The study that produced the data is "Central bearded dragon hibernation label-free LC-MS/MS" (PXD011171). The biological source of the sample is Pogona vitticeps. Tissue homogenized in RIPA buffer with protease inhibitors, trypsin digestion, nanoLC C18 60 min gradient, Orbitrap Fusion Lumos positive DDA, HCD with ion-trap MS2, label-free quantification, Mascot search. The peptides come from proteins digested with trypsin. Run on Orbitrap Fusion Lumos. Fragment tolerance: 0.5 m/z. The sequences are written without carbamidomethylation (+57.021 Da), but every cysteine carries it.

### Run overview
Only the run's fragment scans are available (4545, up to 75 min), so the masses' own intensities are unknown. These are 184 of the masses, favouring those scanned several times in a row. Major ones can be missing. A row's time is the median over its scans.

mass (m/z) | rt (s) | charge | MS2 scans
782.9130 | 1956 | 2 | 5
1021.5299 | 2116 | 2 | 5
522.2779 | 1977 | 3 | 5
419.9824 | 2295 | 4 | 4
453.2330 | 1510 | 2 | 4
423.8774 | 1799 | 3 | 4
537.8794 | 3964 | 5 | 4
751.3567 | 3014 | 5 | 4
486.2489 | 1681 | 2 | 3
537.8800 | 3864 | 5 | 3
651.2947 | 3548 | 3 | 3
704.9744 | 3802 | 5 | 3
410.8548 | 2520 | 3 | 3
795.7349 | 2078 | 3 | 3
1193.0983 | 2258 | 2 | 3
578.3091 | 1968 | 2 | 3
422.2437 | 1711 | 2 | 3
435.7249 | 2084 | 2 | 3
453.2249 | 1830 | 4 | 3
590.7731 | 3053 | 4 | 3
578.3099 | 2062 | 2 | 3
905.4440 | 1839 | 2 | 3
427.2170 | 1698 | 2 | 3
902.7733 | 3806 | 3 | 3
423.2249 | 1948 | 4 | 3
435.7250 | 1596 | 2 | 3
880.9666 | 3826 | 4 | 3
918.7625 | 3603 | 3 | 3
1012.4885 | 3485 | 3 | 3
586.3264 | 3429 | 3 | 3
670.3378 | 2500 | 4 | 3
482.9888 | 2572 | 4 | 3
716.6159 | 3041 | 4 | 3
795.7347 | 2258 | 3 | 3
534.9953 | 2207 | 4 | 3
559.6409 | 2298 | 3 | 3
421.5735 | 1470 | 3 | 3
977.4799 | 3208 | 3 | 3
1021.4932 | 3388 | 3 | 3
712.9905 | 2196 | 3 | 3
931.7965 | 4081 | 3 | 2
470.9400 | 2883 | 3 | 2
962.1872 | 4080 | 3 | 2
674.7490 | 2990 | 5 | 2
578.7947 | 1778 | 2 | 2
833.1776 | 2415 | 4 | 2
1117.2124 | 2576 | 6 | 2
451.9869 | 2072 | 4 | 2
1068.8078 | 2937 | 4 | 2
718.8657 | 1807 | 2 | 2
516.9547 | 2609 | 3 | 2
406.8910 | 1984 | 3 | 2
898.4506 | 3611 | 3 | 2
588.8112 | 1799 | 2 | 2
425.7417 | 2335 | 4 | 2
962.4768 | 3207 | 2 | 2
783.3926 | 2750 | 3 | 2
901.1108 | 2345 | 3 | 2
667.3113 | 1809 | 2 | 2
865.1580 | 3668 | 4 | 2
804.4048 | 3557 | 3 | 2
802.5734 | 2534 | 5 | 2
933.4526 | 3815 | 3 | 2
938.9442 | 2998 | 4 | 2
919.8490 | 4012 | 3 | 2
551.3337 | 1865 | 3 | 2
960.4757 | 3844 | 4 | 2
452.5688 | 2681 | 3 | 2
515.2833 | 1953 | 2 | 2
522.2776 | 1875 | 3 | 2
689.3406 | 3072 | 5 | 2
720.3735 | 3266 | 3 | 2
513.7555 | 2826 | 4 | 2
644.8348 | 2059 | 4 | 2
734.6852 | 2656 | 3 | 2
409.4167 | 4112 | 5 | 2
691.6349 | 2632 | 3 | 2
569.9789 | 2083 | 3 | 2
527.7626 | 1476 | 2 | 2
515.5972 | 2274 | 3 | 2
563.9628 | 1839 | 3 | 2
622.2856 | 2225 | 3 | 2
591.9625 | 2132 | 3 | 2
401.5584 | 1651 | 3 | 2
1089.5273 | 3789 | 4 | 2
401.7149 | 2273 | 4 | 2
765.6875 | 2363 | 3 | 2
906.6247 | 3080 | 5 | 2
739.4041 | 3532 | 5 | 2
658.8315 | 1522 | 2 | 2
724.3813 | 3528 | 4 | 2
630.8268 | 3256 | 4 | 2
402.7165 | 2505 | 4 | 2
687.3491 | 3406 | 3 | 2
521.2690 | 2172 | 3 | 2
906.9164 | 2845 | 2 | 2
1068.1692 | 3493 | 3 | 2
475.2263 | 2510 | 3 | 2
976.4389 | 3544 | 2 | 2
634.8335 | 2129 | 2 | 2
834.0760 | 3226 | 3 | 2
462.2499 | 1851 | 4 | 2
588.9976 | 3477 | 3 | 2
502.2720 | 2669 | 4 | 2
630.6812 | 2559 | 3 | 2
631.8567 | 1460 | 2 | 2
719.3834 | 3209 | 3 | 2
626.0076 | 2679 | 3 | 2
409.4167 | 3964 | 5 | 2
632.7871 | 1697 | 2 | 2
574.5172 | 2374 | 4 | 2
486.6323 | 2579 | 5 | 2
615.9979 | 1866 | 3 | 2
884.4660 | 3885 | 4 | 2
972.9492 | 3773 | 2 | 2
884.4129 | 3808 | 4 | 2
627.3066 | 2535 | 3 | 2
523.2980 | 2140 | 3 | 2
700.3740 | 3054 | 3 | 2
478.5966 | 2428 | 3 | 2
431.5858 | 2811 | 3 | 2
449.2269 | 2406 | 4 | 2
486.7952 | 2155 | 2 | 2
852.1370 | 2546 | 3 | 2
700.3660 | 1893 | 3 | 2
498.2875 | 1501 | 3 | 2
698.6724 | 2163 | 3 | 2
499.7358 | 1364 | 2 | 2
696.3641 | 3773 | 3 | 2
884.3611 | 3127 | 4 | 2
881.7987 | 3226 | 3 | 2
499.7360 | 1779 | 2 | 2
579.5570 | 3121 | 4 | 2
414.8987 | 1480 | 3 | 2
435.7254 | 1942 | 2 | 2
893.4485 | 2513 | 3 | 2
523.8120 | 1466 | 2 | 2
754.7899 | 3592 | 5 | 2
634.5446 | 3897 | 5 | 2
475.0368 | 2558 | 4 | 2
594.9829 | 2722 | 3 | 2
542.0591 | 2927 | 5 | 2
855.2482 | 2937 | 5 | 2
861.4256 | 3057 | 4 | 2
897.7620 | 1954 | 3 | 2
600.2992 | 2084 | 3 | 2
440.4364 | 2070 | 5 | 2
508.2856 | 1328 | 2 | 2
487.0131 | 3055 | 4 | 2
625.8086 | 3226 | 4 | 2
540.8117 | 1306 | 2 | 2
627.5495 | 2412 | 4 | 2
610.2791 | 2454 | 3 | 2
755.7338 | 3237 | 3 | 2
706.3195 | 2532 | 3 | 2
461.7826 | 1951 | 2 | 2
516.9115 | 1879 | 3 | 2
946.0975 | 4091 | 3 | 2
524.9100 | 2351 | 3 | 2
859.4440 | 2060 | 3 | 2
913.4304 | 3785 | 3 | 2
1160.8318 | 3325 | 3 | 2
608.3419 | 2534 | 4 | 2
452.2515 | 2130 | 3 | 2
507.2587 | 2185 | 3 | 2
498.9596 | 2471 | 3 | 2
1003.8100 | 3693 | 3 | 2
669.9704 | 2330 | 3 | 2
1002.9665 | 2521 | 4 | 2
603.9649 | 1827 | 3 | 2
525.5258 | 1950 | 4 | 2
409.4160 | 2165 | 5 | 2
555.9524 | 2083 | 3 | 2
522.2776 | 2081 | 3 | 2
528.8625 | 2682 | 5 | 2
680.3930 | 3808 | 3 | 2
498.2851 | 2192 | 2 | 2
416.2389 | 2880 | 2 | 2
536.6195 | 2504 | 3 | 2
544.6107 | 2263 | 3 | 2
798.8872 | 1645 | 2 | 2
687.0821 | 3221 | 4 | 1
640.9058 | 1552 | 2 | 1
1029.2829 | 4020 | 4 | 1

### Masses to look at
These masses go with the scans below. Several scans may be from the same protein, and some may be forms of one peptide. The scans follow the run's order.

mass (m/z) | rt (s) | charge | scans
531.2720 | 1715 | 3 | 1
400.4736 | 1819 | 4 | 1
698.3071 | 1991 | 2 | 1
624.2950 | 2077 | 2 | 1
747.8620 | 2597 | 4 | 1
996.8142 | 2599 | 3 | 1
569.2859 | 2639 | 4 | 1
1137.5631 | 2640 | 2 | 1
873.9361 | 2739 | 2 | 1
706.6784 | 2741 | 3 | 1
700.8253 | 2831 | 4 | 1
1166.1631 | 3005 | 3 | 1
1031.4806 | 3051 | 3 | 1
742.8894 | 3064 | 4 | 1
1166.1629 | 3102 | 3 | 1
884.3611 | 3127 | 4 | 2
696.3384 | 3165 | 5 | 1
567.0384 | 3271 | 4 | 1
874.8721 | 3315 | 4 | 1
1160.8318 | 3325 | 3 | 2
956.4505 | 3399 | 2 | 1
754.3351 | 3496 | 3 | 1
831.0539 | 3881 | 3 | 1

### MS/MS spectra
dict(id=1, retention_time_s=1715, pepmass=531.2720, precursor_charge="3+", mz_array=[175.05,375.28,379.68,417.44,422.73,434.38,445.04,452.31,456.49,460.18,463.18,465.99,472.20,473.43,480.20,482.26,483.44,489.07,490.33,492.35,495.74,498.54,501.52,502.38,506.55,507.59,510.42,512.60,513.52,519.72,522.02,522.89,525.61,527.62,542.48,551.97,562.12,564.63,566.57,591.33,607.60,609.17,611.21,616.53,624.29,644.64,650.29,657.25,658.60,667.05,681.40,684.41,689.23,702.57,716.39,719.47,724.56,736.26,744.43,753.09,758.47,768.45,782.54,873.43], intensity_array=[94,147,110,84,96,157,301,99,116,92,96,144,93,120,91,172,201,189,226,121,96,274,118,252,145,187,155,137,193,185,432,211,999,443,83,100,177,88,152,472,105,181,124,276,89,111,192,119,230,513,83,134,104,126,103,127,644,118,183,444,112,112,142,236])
Sequences that fit:
- SGDTVRQEKTDTVR | secure, 99%
Protein: Fibulin-1 (FBLN1, A0A6J0UNF4)
Annotated peaks:
375.28	y3
445.04	y11³⁺
460.18	b5
489.07	y8²⁺
490.33	y4
501.52	b9²⁺
525.61	p-H2O³⁺
551.97	b10²⁺
591.33	y5
616.53	y10²⁺
667.05	y11²⁺
719.47	y6
724.56	y12²⁺
744.43	b7
753.09	y13²⁺
873.43	b8

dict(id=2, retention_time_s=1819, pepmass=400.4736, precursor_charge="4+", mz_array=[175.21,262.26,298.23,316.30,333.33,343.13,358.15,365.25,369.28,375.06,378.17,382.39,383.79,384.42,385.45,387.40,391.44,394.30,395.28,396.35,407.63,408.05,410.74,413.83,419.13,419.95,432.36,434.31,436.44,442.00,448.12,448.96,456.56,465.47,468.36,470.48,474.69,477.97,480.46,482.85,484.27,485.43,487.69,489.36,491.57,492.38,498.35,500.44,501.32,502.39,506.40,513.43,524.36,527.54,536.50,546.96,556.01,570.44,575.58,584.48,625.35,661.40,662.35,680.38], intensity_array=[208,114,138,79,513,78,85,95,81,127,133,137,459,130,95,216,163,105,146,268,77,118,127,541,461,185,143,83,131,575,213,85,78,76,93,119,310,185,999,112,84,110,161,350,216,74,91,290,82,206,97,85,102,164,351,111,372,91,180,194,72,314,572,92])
Sequences that fit:
- QIRRPDESKGVASR | secure, 99%
Protein: Gephyrin isoform X1 (GPHN, A0ABM5F9V6)
Annotated peaks:
175.21	y1
262.26	y2
316.30	y3-NH3
333.33	y3
383.79	b6²⁺
432.36	y4
474.69	y9²⁺
489.36	y5
556.01	b9²⁺
584.48	b10²⁺

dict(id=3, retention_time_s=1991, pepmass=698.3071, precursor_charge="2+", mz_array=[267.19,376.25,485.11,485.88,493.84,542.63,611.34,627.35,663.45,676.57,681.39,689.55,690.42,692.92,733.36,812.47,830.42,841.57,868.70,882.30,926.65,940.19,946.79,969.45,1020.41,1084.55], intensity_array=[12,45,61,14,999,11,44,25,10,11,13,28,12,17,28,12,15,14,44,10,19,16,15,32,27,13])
Sequences that fit:
- MYDPRGGQDNSR | probable, 90%
Protein: Glutamine synthetase (LOC110087437, A0A6J0UVP6)
Annotated peaks:
376.25	y3
493.84	y9²⁺
611.34	b11²⁺
689.55	p-H2O²⁺
733.36	y7
969.45	y9-NH3
1020.41	b9

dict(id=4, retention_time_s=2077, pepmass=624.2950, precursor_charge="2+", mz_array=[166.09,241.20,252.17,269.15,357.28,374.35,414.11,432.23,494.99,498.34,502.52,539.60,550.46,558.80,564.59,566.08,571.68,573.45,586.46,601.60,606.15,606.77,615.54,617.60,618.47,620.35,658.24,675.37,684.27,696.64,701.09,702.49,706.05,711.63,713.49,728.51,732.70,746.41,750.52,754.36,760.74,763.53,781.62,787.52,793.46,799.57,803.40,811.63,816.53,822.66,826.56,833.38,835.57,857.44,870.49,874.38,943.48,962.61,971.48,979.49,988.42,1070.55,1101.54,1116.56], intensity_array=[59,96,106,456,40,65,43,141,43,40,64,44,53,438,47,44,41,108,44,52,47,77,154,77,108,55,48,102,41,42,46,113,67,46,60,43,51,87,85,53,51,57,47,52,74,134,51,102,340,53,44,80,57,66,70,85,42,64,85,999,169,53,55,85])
Sequences that fit:
- MHYNEAQNIK | secure, 99%
Protein: Protein phosphatase inhibitor 2 isoform X1 (PPP1R2, A0ABM5G4E9)
Annotated peaks:
241.20	a2
252.17	b2-NH3
269.15	b2
357.28	y3-NH3
374.35	y3
432.23	b3
558.80	y9²⁺
573.45	y5
615.54	p-H2O²⁺
658.24	b5-NH3
675.37	b5
702.49	y6
746.41	b6
816.53	y7
857.44	b7-NH3
874.38	b7
962.61	y8-NH3
971.48	b8-NH3
979.49	y8
988.42	b8
1101.54	b9
1116.56	y9

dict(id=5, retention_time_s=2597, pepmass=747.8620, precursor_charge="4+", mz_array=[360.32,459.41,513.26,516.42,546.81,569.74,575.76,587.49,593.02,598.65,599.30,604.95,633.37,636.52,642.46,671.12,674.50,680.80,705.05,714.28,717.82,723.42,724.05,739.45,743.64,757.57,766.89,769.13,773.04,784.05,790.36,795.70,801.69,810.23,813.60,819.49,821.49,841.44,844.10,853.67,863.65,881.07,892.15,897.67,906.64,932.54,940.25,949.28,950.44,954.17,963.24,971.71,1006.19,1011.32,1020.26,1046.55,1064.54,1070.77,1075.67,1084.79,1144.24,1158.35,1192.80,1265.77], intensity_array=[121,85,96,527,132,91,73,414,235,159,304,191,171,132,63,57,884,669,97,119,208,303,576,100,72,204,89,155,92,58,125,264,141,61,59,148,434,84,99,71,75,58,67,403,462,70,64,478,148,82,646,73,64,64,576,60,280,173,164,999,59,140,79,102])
Sequences that fit:
- GGQDNSRRLTGQHETSSINEFSAGVANR | probable, 90%
Protein: Glutamine synthetase (LOC110087437, A0A6J0UVP6)
Annotated peaks:
360.32	y3
459.41	y4
513.26	b14³⁺
516.42	y5
546.81	b15³⁺
587.49	y6
604.95	b17³⁺
674.50	y7
680.80	b19³⁺
723.42	b20³⁺
743.64	p-H2O⁴⁺
769.13	b14²⁺
801.69	b22³⁺
819.49	b15²⁺
821.49	y8
897.67	b17-H2O²⁺
906.64	b17²⁺
932.54	y9-H2O
954.17	b18-H2O²⁺
963.24	b18²⁺
1011.32	b19-H2O²⁺
1020.26	b19²⁺
1046.55	y10-H2O
1064.54	y10
1075.67	b20-H2O²⁺
1084.79	b20²⁺
1158.35	b21²⁺
1192.80	b22-H2O²⁺
1265.77	b24²⁺

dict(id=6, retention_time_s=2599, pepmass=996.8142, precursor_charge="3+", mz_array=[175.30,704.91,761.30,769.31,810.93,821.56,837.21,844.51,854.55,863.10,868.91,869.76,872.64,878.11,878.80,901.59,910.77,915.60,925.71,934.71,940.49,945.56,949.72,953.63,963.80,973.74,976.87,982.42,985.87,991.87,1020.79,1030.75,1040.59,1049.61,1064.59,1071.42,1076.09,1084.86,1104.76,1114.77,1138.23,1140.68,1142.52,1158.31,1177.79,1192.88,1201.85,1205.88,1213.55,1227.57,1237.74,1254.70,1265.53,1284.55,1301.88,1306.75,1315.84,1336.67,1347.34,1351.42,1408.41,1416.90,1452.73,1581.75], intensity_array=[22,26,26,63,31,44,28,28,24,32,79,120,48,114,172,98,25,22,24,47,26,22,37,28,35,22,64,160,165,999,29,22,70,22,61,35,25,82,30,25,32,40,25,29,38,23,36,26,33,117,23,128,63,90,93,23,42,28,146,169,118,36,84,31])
Same neutral mass as scan 5, in a different charge state and at about the same time. Shared peaks include scan 5's b20²⁺, b21²⁺, b24²⁺, y8 and y10.
Sequences that fit:
- GGQDNSRRLTGQHETSSINEFSAGVANR | probable, 90%
Protein: Glutamine synthetase (LOC110087437, A0A6J0UVP6)
Annotated peaks:
175.30	y1
821.56	y8
863.10	b16²⁺
878.11	y24³⁺
1064.59	y10
1084.86	b20²⁺
1142.52	b11
1158.31	b21²⁺
1177.79	y11
1201.85	b22²⁺
1265.53	b24²⁺
1452.73	y14
1581.75	y15

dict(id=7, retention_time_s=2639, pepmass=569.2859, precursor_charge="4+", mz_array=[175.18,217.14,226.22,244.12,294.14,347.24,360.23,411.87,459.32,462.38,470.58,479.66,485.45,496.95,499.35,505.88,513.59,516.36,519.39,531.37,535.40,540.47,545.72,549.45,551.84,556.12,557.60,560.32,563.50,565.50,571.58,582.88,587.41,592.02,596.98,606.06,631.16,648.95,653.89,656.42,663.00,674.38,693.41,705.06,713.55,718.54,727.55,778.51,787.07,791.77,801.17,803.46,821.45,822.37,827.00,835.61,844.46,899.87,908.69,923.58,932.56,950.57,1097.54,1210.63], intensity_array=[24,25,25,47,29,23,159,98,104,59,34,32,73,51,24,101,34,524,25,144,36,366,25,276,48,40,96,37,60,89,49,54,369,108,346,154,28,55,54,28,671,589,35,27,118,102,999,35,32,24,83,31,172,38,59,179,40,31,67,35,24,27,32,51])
Compared with scan 5, this peptide measures about 714.30 Da lighter. Recurring here: scan 5's y3, y4, y5, y6, y7 and y8. Moved by the same mass, divided by the ion's charge: scan 5's b14²⁺ to 411.87 (b7²⁺ here), b15²⁺ to 462.38 (b8²⁺ here), b17²⁺ to 549.45 (b10²⁺ here), b19²⁺ to 663.00 (b12²⁺ here), b20²⁺ to 727.55 (b13²⁺ here).
Sequences that fit:
- RLTGQHETSSINEFSAGVANR | secure, 99%
Protein: Glutamine synthetase (LOC110087437, A0A6J0UVP6)
Annotated peaks:
175.18	y1
347.24	b6²⁺
360.23	y3
411.87	b7²⁺
459.32	y4
462.38	b8²⁺
499.35	y5-NH3
505.88	b9²⁺
516.36	y5
540.47	b10-H2O²⁺
549.45	b10²⁺
557.60	b15-H2O³⁺ or b15-NH3³⁺
587.41	y6
596.98	b11-H2O²⁺
606.06	b11²⁺ or b17³⁺
653.89	b12-H2O²⁺
656.42	y7-H2O
663.00	b12²⁺
674.38	y7
693.41	b6
718.54	b13-H2O²⁺ or y14-NH3²⁺
727.55	b13²⁺
801.17	b14²⁺
803.46	y8-H2O
821.45	y8
835.61	b15-H2O²⁺
844.46	b15²⁺
908.69	b17²⁺
923.58	b8
932.56	y9-H2O
950.57	y9
1097.54	b10
1210.63	b11

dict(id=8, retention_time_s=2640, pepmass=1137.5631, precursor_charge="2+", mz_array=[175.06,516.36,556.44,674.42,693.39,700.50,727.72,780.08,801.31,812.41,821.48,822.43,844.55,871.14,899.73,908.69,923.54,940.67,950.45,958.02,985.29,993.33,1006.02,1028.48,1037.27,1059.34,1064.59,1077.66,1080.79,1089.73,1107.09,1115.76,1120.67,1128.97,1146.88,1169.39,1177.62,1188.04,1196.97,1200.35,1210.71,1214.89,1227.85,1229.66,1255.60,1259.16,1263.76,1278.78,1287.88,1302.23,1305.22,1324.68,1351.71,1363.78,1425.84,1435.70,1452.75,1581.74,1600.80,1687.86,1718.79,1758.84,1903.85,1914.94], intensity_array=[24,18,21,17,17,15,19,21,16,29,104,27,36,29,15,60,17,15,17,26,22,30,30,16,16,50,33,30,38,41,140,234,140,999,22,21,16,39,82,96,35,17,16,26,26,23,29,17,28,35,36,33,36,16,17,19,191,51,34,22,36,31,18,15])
Same neutral mass as scan 7, in a different charge state and at about the same time. Recurring here: scan 7's b8, b11, b15²⁺, y1, y5, y7, y8 and y9.
Sequences that fit:
- RLTGQHETSSINEFSAGVANR | secure, 99%
Protein: Glutamine synthetase (LOC110087437, A0A6J0UVP6)
Annotated peaks:
175.06	y1
516.36	y5
556.44	b5
674.42	y7
693.39	b6
821.48	y8
822.43	b7
844.55	b15²⁺
923.54	b8
950.45	y9
958.02	b18²⁺
1064.59	y10
1128.97	p-H2O²⁺
1210.71	b11
1324.68	b12
1351.71	y13
1452.75	y14
1581.74	y15
1600.80	b14
1687.86	b15
1718.79	y16
1758.84	b16
1914.94	b18

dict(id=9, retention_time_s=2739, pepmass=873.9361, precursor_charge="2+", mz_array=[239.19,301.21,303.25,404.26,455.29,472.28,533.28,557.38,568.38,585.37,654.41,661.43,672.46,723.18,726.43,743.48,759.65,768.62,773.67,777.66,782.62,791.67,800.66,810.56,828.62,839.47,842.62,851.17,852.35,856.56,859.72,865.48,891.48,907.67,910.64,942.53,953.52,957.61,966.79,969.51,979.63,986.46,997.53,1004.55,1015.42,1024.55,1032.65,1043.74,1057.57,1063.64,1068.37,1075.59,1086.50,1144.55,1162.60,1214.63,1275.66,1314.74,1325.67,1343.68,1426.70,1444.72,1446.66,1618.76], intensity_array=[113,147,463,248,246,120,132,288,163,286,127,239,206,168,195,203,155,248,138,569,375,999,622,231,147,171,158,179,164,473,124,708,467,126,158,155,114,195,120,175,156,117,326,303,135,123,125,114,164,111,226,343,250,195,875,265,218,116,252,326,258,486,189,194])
Sequences that fit:
- KGDGNISAITEKETHF | secure, 99%
Protein: Transporter (SLC6A11, A0A6J0VFU2)
Annotated peaks:
301.21	b3
303.25	y2
404.26	y3
455.29	b5-NH3
472.28	b5
533.28	y4
557.38	a6
568.38	b6-NH3
585.37	b6
654.41	b7-H2O
661.43	y5
672.46	b7
726.43	b8-NH3
743.48	b8
791.67	b15²⁺
839.47	b9-NH3
856.56	b9
891.48	y7
957.61	b10
986.46	y8-H2O
1004.55	y8
1057.57	y9-H2O
1075.59	y9
1086.50	b11
1144.55	y10-H2O
1162.60	y10
1214.63	b12
1275.66	y11
1325.67	b13-H2O
1343.68	b13
1426.70	b14-H2O
1444.72	b14
1446.66	y13
1618.76	y15

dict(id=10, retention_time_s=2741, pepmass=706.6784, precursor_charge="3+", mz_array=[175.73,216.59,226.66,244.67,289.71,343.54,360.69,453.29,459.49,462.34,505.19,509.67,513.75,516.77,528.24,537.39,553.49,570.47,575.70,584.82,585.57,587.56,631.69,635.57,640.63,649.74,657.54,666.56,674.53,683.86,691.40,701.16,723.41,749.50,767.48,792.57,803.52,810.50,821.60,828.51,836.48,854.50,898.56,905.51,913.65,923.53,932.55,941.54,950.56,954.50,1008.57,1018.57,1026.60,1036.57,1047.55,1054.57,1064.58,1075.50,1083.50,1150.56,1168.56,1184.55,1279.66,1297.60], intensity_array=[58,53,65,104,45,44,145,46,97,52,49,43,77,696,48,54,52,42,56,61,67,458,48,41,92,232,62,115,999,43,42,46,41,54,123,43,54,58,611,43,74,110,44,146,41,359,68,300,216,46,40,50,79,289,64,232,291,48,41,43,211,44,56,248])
Relative to scan 8, this peptide measures about 156.10 Da lighter. Recurring here: that scan's y5, y7, y8, y9 and y10. Shifted by that mass: that scan's b6 to 537.39 (b5 here), b7 to 666.56 (b6 here), b8 to 767.48 (b7 here), b11 to 1054.57 (b10 here), b12 to 1168.56 (b11 here).
Sequences that fit:
- LTGQHETSSINEFSAGVANR | secure, 99%
Protein: Glutamine synthetase (LOC110087437, A0A6J0UVP6)
Annotated peaks:
459.49	y4
516.77	y5
537.39	b5
570.47	y6-NH3
584.82	b11²⁺
587.56	y6
640.63	b12-H2O²⁺
649.74	b12²⁺
657.54	y7-NH3
666.56	b6
674.53	y7
749.50	b7-H2O
767.48	b7
803.52	y8-H2O
821.60	y8
836.48	b8-H2O
854.50	b8
923.53	b9-H2O
932.55	y9-H2O
941.54	b9
950.56	y9
1036.57	b10-H2O
1054.57	b10
1064.58	y10
1168.56	b11
1279.66	b12-H2O
1297.60	b12

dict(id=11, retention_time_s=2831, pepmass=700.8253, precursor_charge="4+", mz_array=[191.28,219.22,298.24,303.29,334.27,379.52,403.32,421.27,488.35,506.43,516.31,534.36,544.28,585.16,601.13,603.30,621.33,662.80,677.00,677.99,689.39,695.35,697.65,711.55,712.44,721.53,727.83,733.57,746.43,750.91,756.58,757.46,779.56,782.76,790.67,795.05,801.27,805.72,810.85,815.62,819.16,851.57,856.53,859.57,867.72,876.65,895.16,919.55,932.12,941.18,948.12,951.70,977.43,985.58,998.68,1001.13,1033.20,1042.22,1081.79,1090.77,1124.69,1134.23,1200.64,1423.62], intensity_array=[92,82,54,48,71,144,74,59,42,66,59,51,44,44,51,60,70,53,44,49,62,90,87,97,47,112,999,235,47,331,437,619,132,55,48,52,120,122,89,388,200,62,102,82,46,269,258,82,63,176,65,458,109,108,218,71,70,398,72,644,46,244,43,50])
Sequences that fit:
- FADSLSPSDEDGESYSKEVPEVEKR | secure, 99%
Protein: Proenkephalin-A (PENK, A0A6J0V8T0)
Annotated peaks:
191.28	a2
219.22	b2
303.29	y2
334.27	b3
379.52	y6²⁺
421.27	b4
516.31	b5-H2O
534.36	b5
601.13	y10²⁺
603.30	b6-H2O
621.33	b6
695.35	y18³⁺
721.53	y19-H2O³⁺
727.83	y19³⁺
756.58	y20³⁺
757.46	y6
790.67	y13²⁺
801.27	b15²⁺
819.16	y14²⁺
856.53	y7
876.65	y15²⁺
932.12	y16-H2O²⁺
941.18	y16²⁺
985.58	y8
998.68	y17²⁺
1033.20	y18-H2O²⁺
1042.22	y18²⁺
1090.77	y19²⁺
1134.23	y20²⁺
1200.64	y10

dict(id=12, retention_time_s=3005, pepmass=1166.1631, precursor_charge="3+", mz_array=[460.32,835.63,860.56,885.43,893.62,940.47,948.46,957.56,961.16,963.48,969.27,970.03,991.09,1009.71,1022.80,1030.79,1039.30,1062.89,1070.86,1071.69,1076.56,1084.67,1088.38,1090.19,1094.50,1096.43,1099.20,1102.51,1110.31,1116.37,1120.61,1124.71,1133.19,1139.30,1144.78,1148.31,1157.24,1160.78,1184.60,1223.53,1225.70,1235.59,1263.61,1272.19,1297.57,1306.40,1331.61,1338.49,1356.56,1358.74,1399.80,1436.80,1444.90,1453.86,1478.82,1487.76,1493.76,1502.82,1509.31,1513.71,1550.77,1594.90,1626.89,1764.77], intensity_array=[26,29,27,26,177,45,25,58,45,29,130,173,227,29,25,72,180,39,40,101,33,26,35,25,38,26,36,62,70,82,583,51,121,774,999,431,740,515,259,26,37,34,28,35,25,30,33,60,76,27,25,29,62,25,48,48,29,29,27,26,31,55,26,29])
Sequences that fit:
- QVGQDGCGYFEDRRPSANCDPYAVTEAM(ox)MR | outside chance, 30%
- QVGQDGCGYFEDRRPSANCDPYAVTEAMM(ox)R | outside chance, 25%
The site of the modification is ambiguous.
Protein: Glutamine synthetase (LOC110087437, A0A6J0UVP6), if the peptide is right
Annotated peaks (first sequence):
1094.50	b10-H2O
1148.31	b20-H2O²⁺
1157.24	b20²⁺
1184.60	y10
1223.53	b11-H2O
1338.49	b12-H2O
1356.56	b12

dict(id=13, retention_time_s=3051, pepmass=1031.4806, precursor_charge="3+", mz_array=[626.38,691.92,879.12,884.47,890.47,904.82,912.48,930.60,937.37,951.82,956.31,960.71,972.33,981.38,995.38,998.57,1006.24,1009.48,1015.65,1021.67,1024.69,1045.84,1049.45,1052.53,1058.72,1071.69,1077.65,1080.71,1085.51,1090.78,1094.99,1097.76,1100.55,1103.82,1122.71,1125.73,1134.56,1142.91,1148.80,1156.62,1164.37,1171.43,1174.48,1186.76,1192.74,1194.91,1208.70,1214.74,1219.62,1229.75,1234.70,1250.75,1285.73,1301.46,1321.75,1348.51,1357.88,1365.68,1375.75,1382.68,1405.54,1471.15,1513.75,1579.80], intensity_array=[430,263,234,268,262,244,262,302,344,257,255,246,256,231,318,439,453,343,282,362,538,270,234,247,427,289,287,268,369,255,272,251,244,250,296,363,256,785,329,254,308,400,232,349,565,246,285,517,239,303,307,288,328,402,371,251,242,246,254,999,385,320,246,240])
Sequences that fit:
- VVQPHQQIFDEEEMPASENEEPGPSIR | probable, 90%
Protein: RNA polymerase II subunit A C-terminal domain phosphatase (CTDP1, A0A6J0SLQ1)
Annotated peaks:
626.38	y6
691.92	y13²⁺
884.47	y8
904.82	b15²⁺
930.60	b8
998.57	y9
1077.65	b9
1192.74	b10
1214.74	y11
1285.73	y12
1321.75	b11
1365.68	y13-NH3
1382.68	y13
1513.75	y14
1579.80	b13

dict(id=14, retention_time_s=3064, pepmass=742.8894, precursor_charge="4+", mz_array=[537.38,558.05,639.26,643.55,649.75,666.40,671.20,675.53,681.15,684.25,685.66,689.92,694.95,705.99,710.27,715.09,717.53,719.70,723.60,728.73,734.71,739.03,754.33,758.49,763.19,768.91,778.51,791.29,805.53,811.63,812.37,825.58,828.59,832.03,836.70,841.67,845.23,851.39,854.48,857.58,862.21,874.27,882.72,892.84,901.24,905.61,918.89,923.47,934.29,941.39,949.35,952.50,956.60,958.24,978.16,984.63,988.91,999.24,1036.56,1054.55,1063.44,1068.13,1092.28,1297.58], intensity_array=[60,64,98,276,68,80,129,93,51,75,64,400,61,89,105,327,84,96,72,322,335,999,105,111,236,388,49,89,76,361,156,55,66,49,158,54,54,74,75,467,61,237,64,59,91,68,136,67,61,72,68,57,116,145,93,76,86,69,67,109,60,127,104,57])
Against scan 10, the neutral mass is about 850.52 Da heavier. Shared peaks include scan 10's b5, b6, b8, b9, b10 and b12.
Sequences that fit:
- LTGQHETSSINEFSAGVANRGASIRIPR | secure, 99%
Protein: Glutamine synthetase (LOC110087437, A0A6J0UVP6)
Annotated peaks:
537.38	b5
639.26	y18³⁺
666.40	b6
705.99	y20³⁺
719.70	y14²⁺ or b21³⁺
734.71	y21³⁺
763.19	y15²⁺
768.91	y22³⁺
811.63	y23³⁺
812.37	y7
836.70	y16²⁺
854.48	b8
857.58	y24³⁺
901.24	y17²⁺
918.89	y26³⁺
923.47	b9-H2O
941.39	b9
958.24	y18²⁺
1036.56	b10-H2O
1054.55	b10
1297.58	b12

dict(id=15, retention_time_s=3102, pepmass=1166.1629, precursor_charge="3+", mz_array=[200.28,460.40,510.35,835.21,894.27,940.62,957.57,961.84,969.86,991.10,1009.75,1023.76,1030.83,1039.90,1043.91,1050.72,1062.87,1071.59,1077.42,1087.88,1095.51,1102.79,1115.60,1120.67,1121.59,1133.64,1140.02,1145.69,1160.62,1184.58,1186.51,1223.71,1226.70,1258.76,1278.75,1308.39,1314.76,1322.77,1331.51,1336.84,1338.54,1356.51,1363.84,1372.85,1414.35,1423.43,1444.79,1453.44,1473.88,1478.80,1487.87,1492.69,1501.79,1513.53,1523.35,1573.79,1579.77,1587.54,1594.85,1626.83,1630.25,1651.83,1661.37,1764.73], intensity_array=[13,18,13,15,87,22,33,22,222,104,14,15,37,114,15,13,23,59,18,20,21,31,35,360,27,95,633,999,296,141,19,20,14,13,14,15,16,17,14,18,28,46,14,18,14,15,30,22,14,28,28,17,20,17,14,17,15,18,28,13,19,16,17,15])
Sequences that fit:
- QVGQDGCGYFEDRRPSANCDPYAVTEAM(ox)MR | outside chance, 30%
- QVGQDGCGYFEDRRPSANCDPYAVTEAMM(ox)R | outside chance, 25%
The site of the modification is ambiguous.
Protein: Glutamine synthetase (LOC110087437, A0A6J0UVP6), if the peptide is right
Annotated peaks (first sequence):
1095.51	b10-NH3
1160.62	p-H2O³⁺
1184.58	y10
1338.54	b12-H2O
1356.51	b12

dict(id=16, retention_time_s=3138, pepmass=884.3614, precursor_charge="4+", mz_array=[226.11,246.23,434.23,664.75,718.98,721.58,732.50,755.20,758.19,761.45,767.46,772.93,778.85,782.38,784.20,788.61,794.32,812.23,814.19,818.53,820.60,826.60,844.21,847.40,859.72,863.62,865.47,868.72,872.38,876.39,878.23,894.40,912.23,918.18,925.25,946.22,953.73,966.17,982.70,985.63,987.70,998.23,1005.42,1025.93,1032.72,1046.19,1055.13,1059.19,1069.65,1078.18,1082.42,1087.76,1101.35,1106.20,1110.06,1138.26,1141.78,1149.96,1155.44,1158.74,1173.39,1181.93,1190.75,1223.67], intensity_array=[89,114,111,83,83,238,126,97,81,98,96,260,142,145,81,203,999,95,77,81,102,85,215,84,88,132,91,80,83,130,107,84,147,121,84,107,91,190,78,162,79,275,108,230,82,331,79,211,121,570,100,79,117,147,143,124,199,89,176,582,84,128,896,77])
Sequences that fit:
- CLCFSDENEPQCCM(ox)MDNWRPCQPLKSR | favoured, 75%
- CLCFSDENEPQCCMM(ox)DNWRPCQPLKSR | outside chance, 25%
The site of the modification is ambiguous.
Protein: Carbonic anhydrase (LOC110086873, A0A6J0UUZ8)
Annotated peaks (first sequence):
246.23	a2
434.23	b3
721.58	y11²⁺
794.32	y18³⁺
894.40	b7-H2O
912.23	b7
918.18	y14²⁺ or y21³⁺
985.63	y8
998.23	y15²⁺
1078.18	y16²⁺
1087.76	y25³⁺
1141.78	y9
1155.44	b9
1190.75	y18²⁺

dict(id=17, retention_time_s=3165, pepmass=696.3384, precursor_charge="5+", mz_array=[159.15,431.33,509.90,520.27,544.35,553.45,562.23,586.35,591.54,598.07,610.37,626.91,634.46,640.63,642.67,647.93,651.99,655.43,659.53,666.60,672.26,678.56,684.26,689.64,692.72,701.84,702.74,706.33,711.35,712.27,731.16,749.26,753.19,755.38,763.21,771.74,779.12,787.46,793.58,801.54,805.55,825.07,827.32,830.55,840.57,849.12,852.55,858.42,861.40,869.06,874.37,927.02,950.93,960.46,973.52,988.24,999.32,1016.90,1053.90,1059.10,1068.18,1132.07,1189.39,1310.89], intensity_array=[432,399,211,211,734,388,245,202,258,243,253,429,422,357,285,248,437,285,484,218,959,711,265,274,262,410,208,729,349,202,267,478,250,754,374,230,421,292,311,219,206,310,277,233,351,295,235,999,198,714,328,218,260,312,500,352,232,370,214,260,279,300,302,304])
Sequences that fit:
- HATRLPSNLDNLSHFSQGGTENQDWQLQQR | secure, 99%
Protein: Optineurin (OPTN, A0A6J0U591)
Annotated peaks:
159.15	Imm-W
431.33	y3
544.35	y4
553.45	b10²⁺
562.23	b5-NH3
610.37	b11²⁺
640.63	b17³⁺
655.43	y5-NH3
659.53	b18³⁺
672.26	y5
678.56	b19³⁺
692.72	p-H2O⁵⁺
755.38	b21³⁺
779.12	b14²⁺
852.55	b15²⁺
858.42	y6
874.37	b24³⁺
950.93	b17-H2O²⁺
960.46	b17²⁺
973.52	y7
988.24	b18²⁺
1016.90	b19²⁺ or b27³⁺
1132.07	b21²⁺
1189.39	b22²⁺
1310.89	b24²⁺

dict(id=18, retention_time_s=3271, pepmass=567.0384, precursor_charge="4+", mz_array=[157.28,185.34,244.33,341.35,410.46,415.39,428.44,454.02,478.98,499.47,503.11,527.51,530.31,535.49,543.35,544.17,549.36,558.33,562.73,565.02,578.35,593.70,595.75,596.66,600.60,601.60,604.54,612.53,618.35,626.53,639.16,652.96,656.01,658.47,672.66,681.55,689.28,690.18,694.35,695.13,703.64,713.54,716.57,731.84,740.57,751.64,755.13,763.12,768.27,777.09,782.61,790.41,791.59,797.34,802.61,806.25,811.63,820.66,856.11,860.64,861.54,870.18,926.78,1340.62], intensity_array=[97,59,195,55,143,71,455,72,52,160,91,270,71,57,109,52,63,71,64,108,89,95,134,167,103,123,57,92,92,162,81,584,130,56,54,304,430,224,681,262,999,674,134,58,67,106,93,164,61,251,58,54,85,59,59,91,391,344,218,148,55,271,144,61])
Sequences that fit: no peptide assigned

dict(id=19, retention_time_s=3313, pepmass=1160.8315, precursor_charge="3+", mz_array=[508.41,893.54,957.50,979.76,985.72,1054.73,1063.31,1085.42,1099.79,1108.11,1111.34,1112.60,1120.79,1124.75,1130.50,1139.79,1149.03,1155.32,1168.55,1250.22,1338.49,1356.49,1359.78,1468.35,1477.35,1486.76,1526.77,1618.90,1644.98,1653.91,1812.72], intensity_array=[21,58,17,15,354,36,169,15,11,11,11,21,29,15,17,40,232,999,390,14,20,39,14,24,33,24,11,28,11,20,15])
Sequences that fit:
- QVGQDGCGYFEDRRPSANCDPYAVTEAMMR | probable, 90%
Protein: Glutamine synthetase (LOC110087437, A0A6J0UVP6)
Annotated peaks:
508.41	y4
1063.31	y18²⁺
1120.79	y19²⁺
1168.55	y10
1338.49	b12-H2O
1356.49	b12
1468.35	y25-H2O²⁺
1477.35	y25²⁺
1812.72	y16

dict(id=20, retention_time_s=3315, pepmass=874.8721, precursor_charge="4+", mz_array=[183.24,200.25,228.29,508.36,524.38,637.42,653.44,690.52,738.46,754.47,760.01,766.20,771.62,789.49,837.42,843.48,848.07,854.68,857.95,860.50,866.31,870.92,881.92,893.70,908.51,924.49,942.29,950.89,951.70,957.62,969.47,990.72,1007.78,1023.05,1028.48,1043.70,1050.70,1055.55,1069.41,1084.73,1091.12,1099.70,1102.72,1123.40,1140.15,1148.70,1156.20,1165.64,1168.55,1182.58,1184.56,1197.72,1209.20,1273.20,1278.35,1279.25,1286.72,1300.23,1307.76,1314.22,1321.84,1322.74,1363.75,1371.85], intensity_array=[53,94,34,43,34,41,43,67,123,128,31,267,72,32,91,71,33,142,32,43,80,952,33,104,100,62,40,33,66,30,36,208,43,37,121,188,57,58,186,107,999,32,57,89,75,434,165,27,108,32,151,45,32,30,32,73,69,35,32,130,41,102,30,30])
Sequences that fit:
- QVGQDGCGYFEDRRPSANCDPYAVTEAM(ox)MR | uncertain, 50%
- QVGQDGCGYFEDRRPSANCDPYAVTEAMM(ox)R | uncertain, 40%
The site of the modification is ambiguous.
Protein: Glutamine synthetase (LOC110087437, A0A6J0UVP6)
Annotated peaks (first sequence):
200.25	a2
228.29	b2
524.38	y4
653.44	y5
754.47	y6
866.31	y15²⁺
924.49	y8
990.72	y25³⁺
1069.41	y9-H2O
1099.70	b19²⁺
1184.56	y10
1322.74	b23²⁺

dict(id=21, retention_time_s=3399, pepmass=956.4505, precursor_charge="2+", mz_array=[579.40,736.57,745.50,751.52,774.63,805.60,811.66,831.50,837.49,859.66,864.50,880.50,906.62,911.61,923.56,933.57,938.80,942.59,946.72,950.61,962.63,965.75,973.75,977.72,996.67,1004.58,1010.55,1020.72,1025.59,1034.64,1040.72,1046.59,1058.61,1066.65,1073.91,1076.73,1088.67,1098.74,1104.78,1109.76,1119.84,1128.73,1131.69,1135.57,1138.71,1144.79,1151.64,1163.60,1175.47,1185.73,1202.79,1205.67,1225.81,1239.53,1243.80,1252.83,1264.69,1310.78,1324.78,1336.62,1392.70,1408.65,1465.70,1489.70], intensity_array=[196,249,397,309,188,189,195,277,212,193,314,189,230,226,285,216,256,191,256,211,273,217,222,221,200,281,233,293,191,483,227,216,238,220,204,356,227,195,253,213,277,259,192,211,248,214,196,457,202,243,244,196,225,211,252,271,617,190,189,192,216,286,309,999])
Sequences that fit:
- TTGYPQTEGLLGDCMLR | secure, 99%
Protein: Endophilin-A3 isoform X1 (SH3GL3, A0ABM5EX03)
Annotated peaks:
579.40	y4
745.50	y13²⁺
751.52	y6
864.50	y7
1034.64	y9
1163.60	y10
1264.69	y11
1392.70	y12
1489.70	y13

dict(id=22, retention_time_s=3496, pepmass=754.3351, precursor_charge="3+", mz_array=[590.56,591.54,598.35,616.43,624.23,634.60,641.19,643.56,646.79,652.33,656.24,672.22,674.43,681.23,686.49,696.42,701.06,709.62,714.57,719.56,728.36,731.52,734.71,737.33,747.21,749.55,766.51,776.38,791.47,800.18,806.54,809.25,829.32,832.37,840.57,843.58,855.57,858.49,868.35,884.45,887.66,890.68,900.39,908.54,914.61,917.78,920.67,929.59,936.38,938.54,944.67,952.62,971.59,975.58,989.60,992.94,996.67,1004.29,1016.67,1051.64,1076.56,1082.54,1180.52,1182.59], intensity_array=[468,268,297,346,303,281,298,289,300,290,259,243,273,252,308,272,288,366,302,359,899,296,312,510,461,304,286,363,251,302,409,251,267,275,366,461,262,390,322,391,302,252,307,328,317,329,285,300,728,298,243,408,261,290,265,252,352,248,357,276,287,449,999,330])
Sequences that fit:
- GWAKFTDFQPFCCSEAGPR | probable, 90%
Protein: Serine/threonine-protein phosphatase 6 regulatory subunit 2 isoform X4 (PPP6R2, A0ABM5GLA1)
Annotated peaks:
598.35	y6-H2O
616.43	y6
674.43	b6-NH3
728.36	y12²⁺
776.38	y7
806.54	b7
936.38	y8
1180.52	y10

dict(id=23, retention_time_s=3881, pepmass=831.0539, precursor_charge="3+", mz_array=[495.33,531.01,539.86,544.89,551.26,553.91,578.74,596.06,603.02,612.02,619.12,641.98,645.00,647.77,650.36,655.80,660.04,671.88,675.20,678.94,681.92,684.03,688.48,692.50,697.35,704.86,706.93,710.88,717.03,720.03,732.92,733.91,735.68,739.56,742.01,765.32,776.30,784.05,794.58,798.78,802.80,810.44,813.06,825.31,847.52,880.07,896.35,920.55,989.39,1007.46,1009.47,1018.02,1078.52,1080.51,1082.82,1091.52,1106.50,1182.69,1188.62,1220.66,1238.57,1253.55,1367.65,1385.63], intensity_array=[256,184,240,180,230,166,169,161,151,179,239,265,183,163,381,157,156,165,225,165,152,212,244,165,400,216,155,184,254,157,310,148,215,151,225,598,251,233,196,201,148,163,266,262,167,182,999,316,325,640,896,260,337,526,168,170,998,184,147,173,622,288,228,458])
Sequences that fit:
- YGRELGEDSVFGTALMDVGESMK | secure, 99%
Protein: Endophilin-A3 isoform X1 (SH3GL3, A0ABM5EX03)
Annotated peaks:
551.26	y5
553.91	b10²⁺
650.36	y6
655.80	b12²⁺
697.35	b13-H2O²⁺
732.92	b14-H2O²⁺
742.01	b14²⁺
765.32	y7
825.31	p-H2O³⁺
896.35	y8
989.39	b9-H2O
1007.46	b9
1009.47	y9
1078.52	a10
1080.51	y10
1106.50	b10
1238.57	y12
1253.55	b11
1367.65	y13-H2O
1385.63	y13

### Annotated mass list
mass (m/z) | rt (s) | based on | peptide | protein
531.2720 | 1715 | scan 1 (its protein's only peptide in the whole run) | SGDTVRQEKTDTVR | FBLN1 (rests on one peptide)
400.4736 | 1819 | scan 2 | QIRRPDESKGVASR | GPHN
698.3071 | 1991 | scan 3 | MYDPRGGQDNSR | Glutamine synthetase (A0A6J0UVP6)
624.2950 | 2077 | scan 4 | MHYNEAQNIK | PPP1R2
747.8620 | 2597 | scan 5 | GGQDNSRRLTGQHETSSINEFSAGVANR | Glutamine synthetase (A0A6J0UVP6)
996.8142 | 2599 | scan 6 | GGQDNSRRLTGQHETSSINEFSAGVANR | Glutamine synthetase (A0A6J0UVP6)
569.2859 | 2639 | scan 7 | RLTGQHETSSINEFSAGVANR | Glutamine synthetase (A0A6J0UVP6)
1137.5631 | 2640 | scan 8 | RLTGQHETSSINEFSAGVANR | Glutamine synthetase (A0A6J0UVP6)
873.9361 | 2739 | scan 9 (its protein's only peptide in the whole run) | KGDGNISAITEKETHF | SLC6A11 (rests on one peptide)
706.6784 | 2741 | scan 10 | LTGQHETSSINEFSAGVANR | Glutamine synthetase (A0A6J0UVP6)
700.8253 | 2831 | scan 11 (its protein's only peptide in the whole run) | FADSLSPSDEDGESYSKEVPEVEKR | PENK (rests on one peptide)
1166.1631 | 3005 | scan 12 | QVGQDGCGYFEDRRPSANCDPYAVTEAM(ox)MR (only a guess) | Glutamine synthetase (A0A6J0UVP6), if the peptide is right
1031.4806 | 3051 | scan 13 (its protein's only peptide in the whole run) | VVQPHQQIFDEEEMPASENEEPGPSIR | CTDP1 (rests on one peptide)
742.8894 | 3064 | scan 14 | LTGQHETSSINEFSAGVANRGASIRIPR | Glutamine synthetase (A0A6J0UVP6)
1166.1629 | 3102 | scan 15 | QVGQDGCGYFEDRRPSANCDPYAVTEAM(ox)MR (only a guess) | Glutamine synthetase (A0A6J0UVP6), if the peptide is right
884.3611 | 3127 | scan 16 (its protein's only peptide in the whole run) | CLCFSDENEPQCCM(ox)MDNWRPCQPLKSR (site uncertain) | Carbonic anhydrase (A0A6J0UUZ8) (rests on one peptide)
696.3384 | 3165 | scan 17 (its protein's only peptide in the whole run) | HATRLPSNLDNLSHFSQGGTENQDWQLQQR | OPTN (rests on one peptide)
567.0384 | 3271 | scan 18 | unknown | -
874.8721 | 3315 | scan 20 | QVGQDGCGYFEDRRPSANCDPYAVTEAM(ox)MR (site uncertain) | Glutamine synthetase (A0A6J0UVP6)
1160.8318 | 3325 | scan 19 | QVGQDGCGYFEDRRPSANCDPYAVTEAMMR | Glutamine synthetase (A0A6J0UVP6)
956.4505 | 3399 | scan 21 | TTGYPQTEGLLGDCMLR | SH3GL3
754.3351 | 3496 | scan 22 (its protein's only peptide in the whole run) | GWAKFTDFQPFCCSEAGPR | PPP6R2 (rests on one peptide)
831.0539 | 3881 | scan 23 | YGRELGEDSVFGTALMDVGESMK | SH3GL3

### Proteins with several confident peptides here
- Scans 3, 5, 6, 7, 8, 10, 14, 19 and 20: 6 peptides of Glutamine synthetase (LOC110087437, A0A6J0UVP6). These scans cover residues 287-357 of its 384 residues. Scans 12 and 15 may belong here too.
- Scans 21 and 23: 2 peptides of Endophilin-A3 isoform X1 (SH3GL3, A0ABM5EX03). These scans cover residues 83-122 of its 402 residues.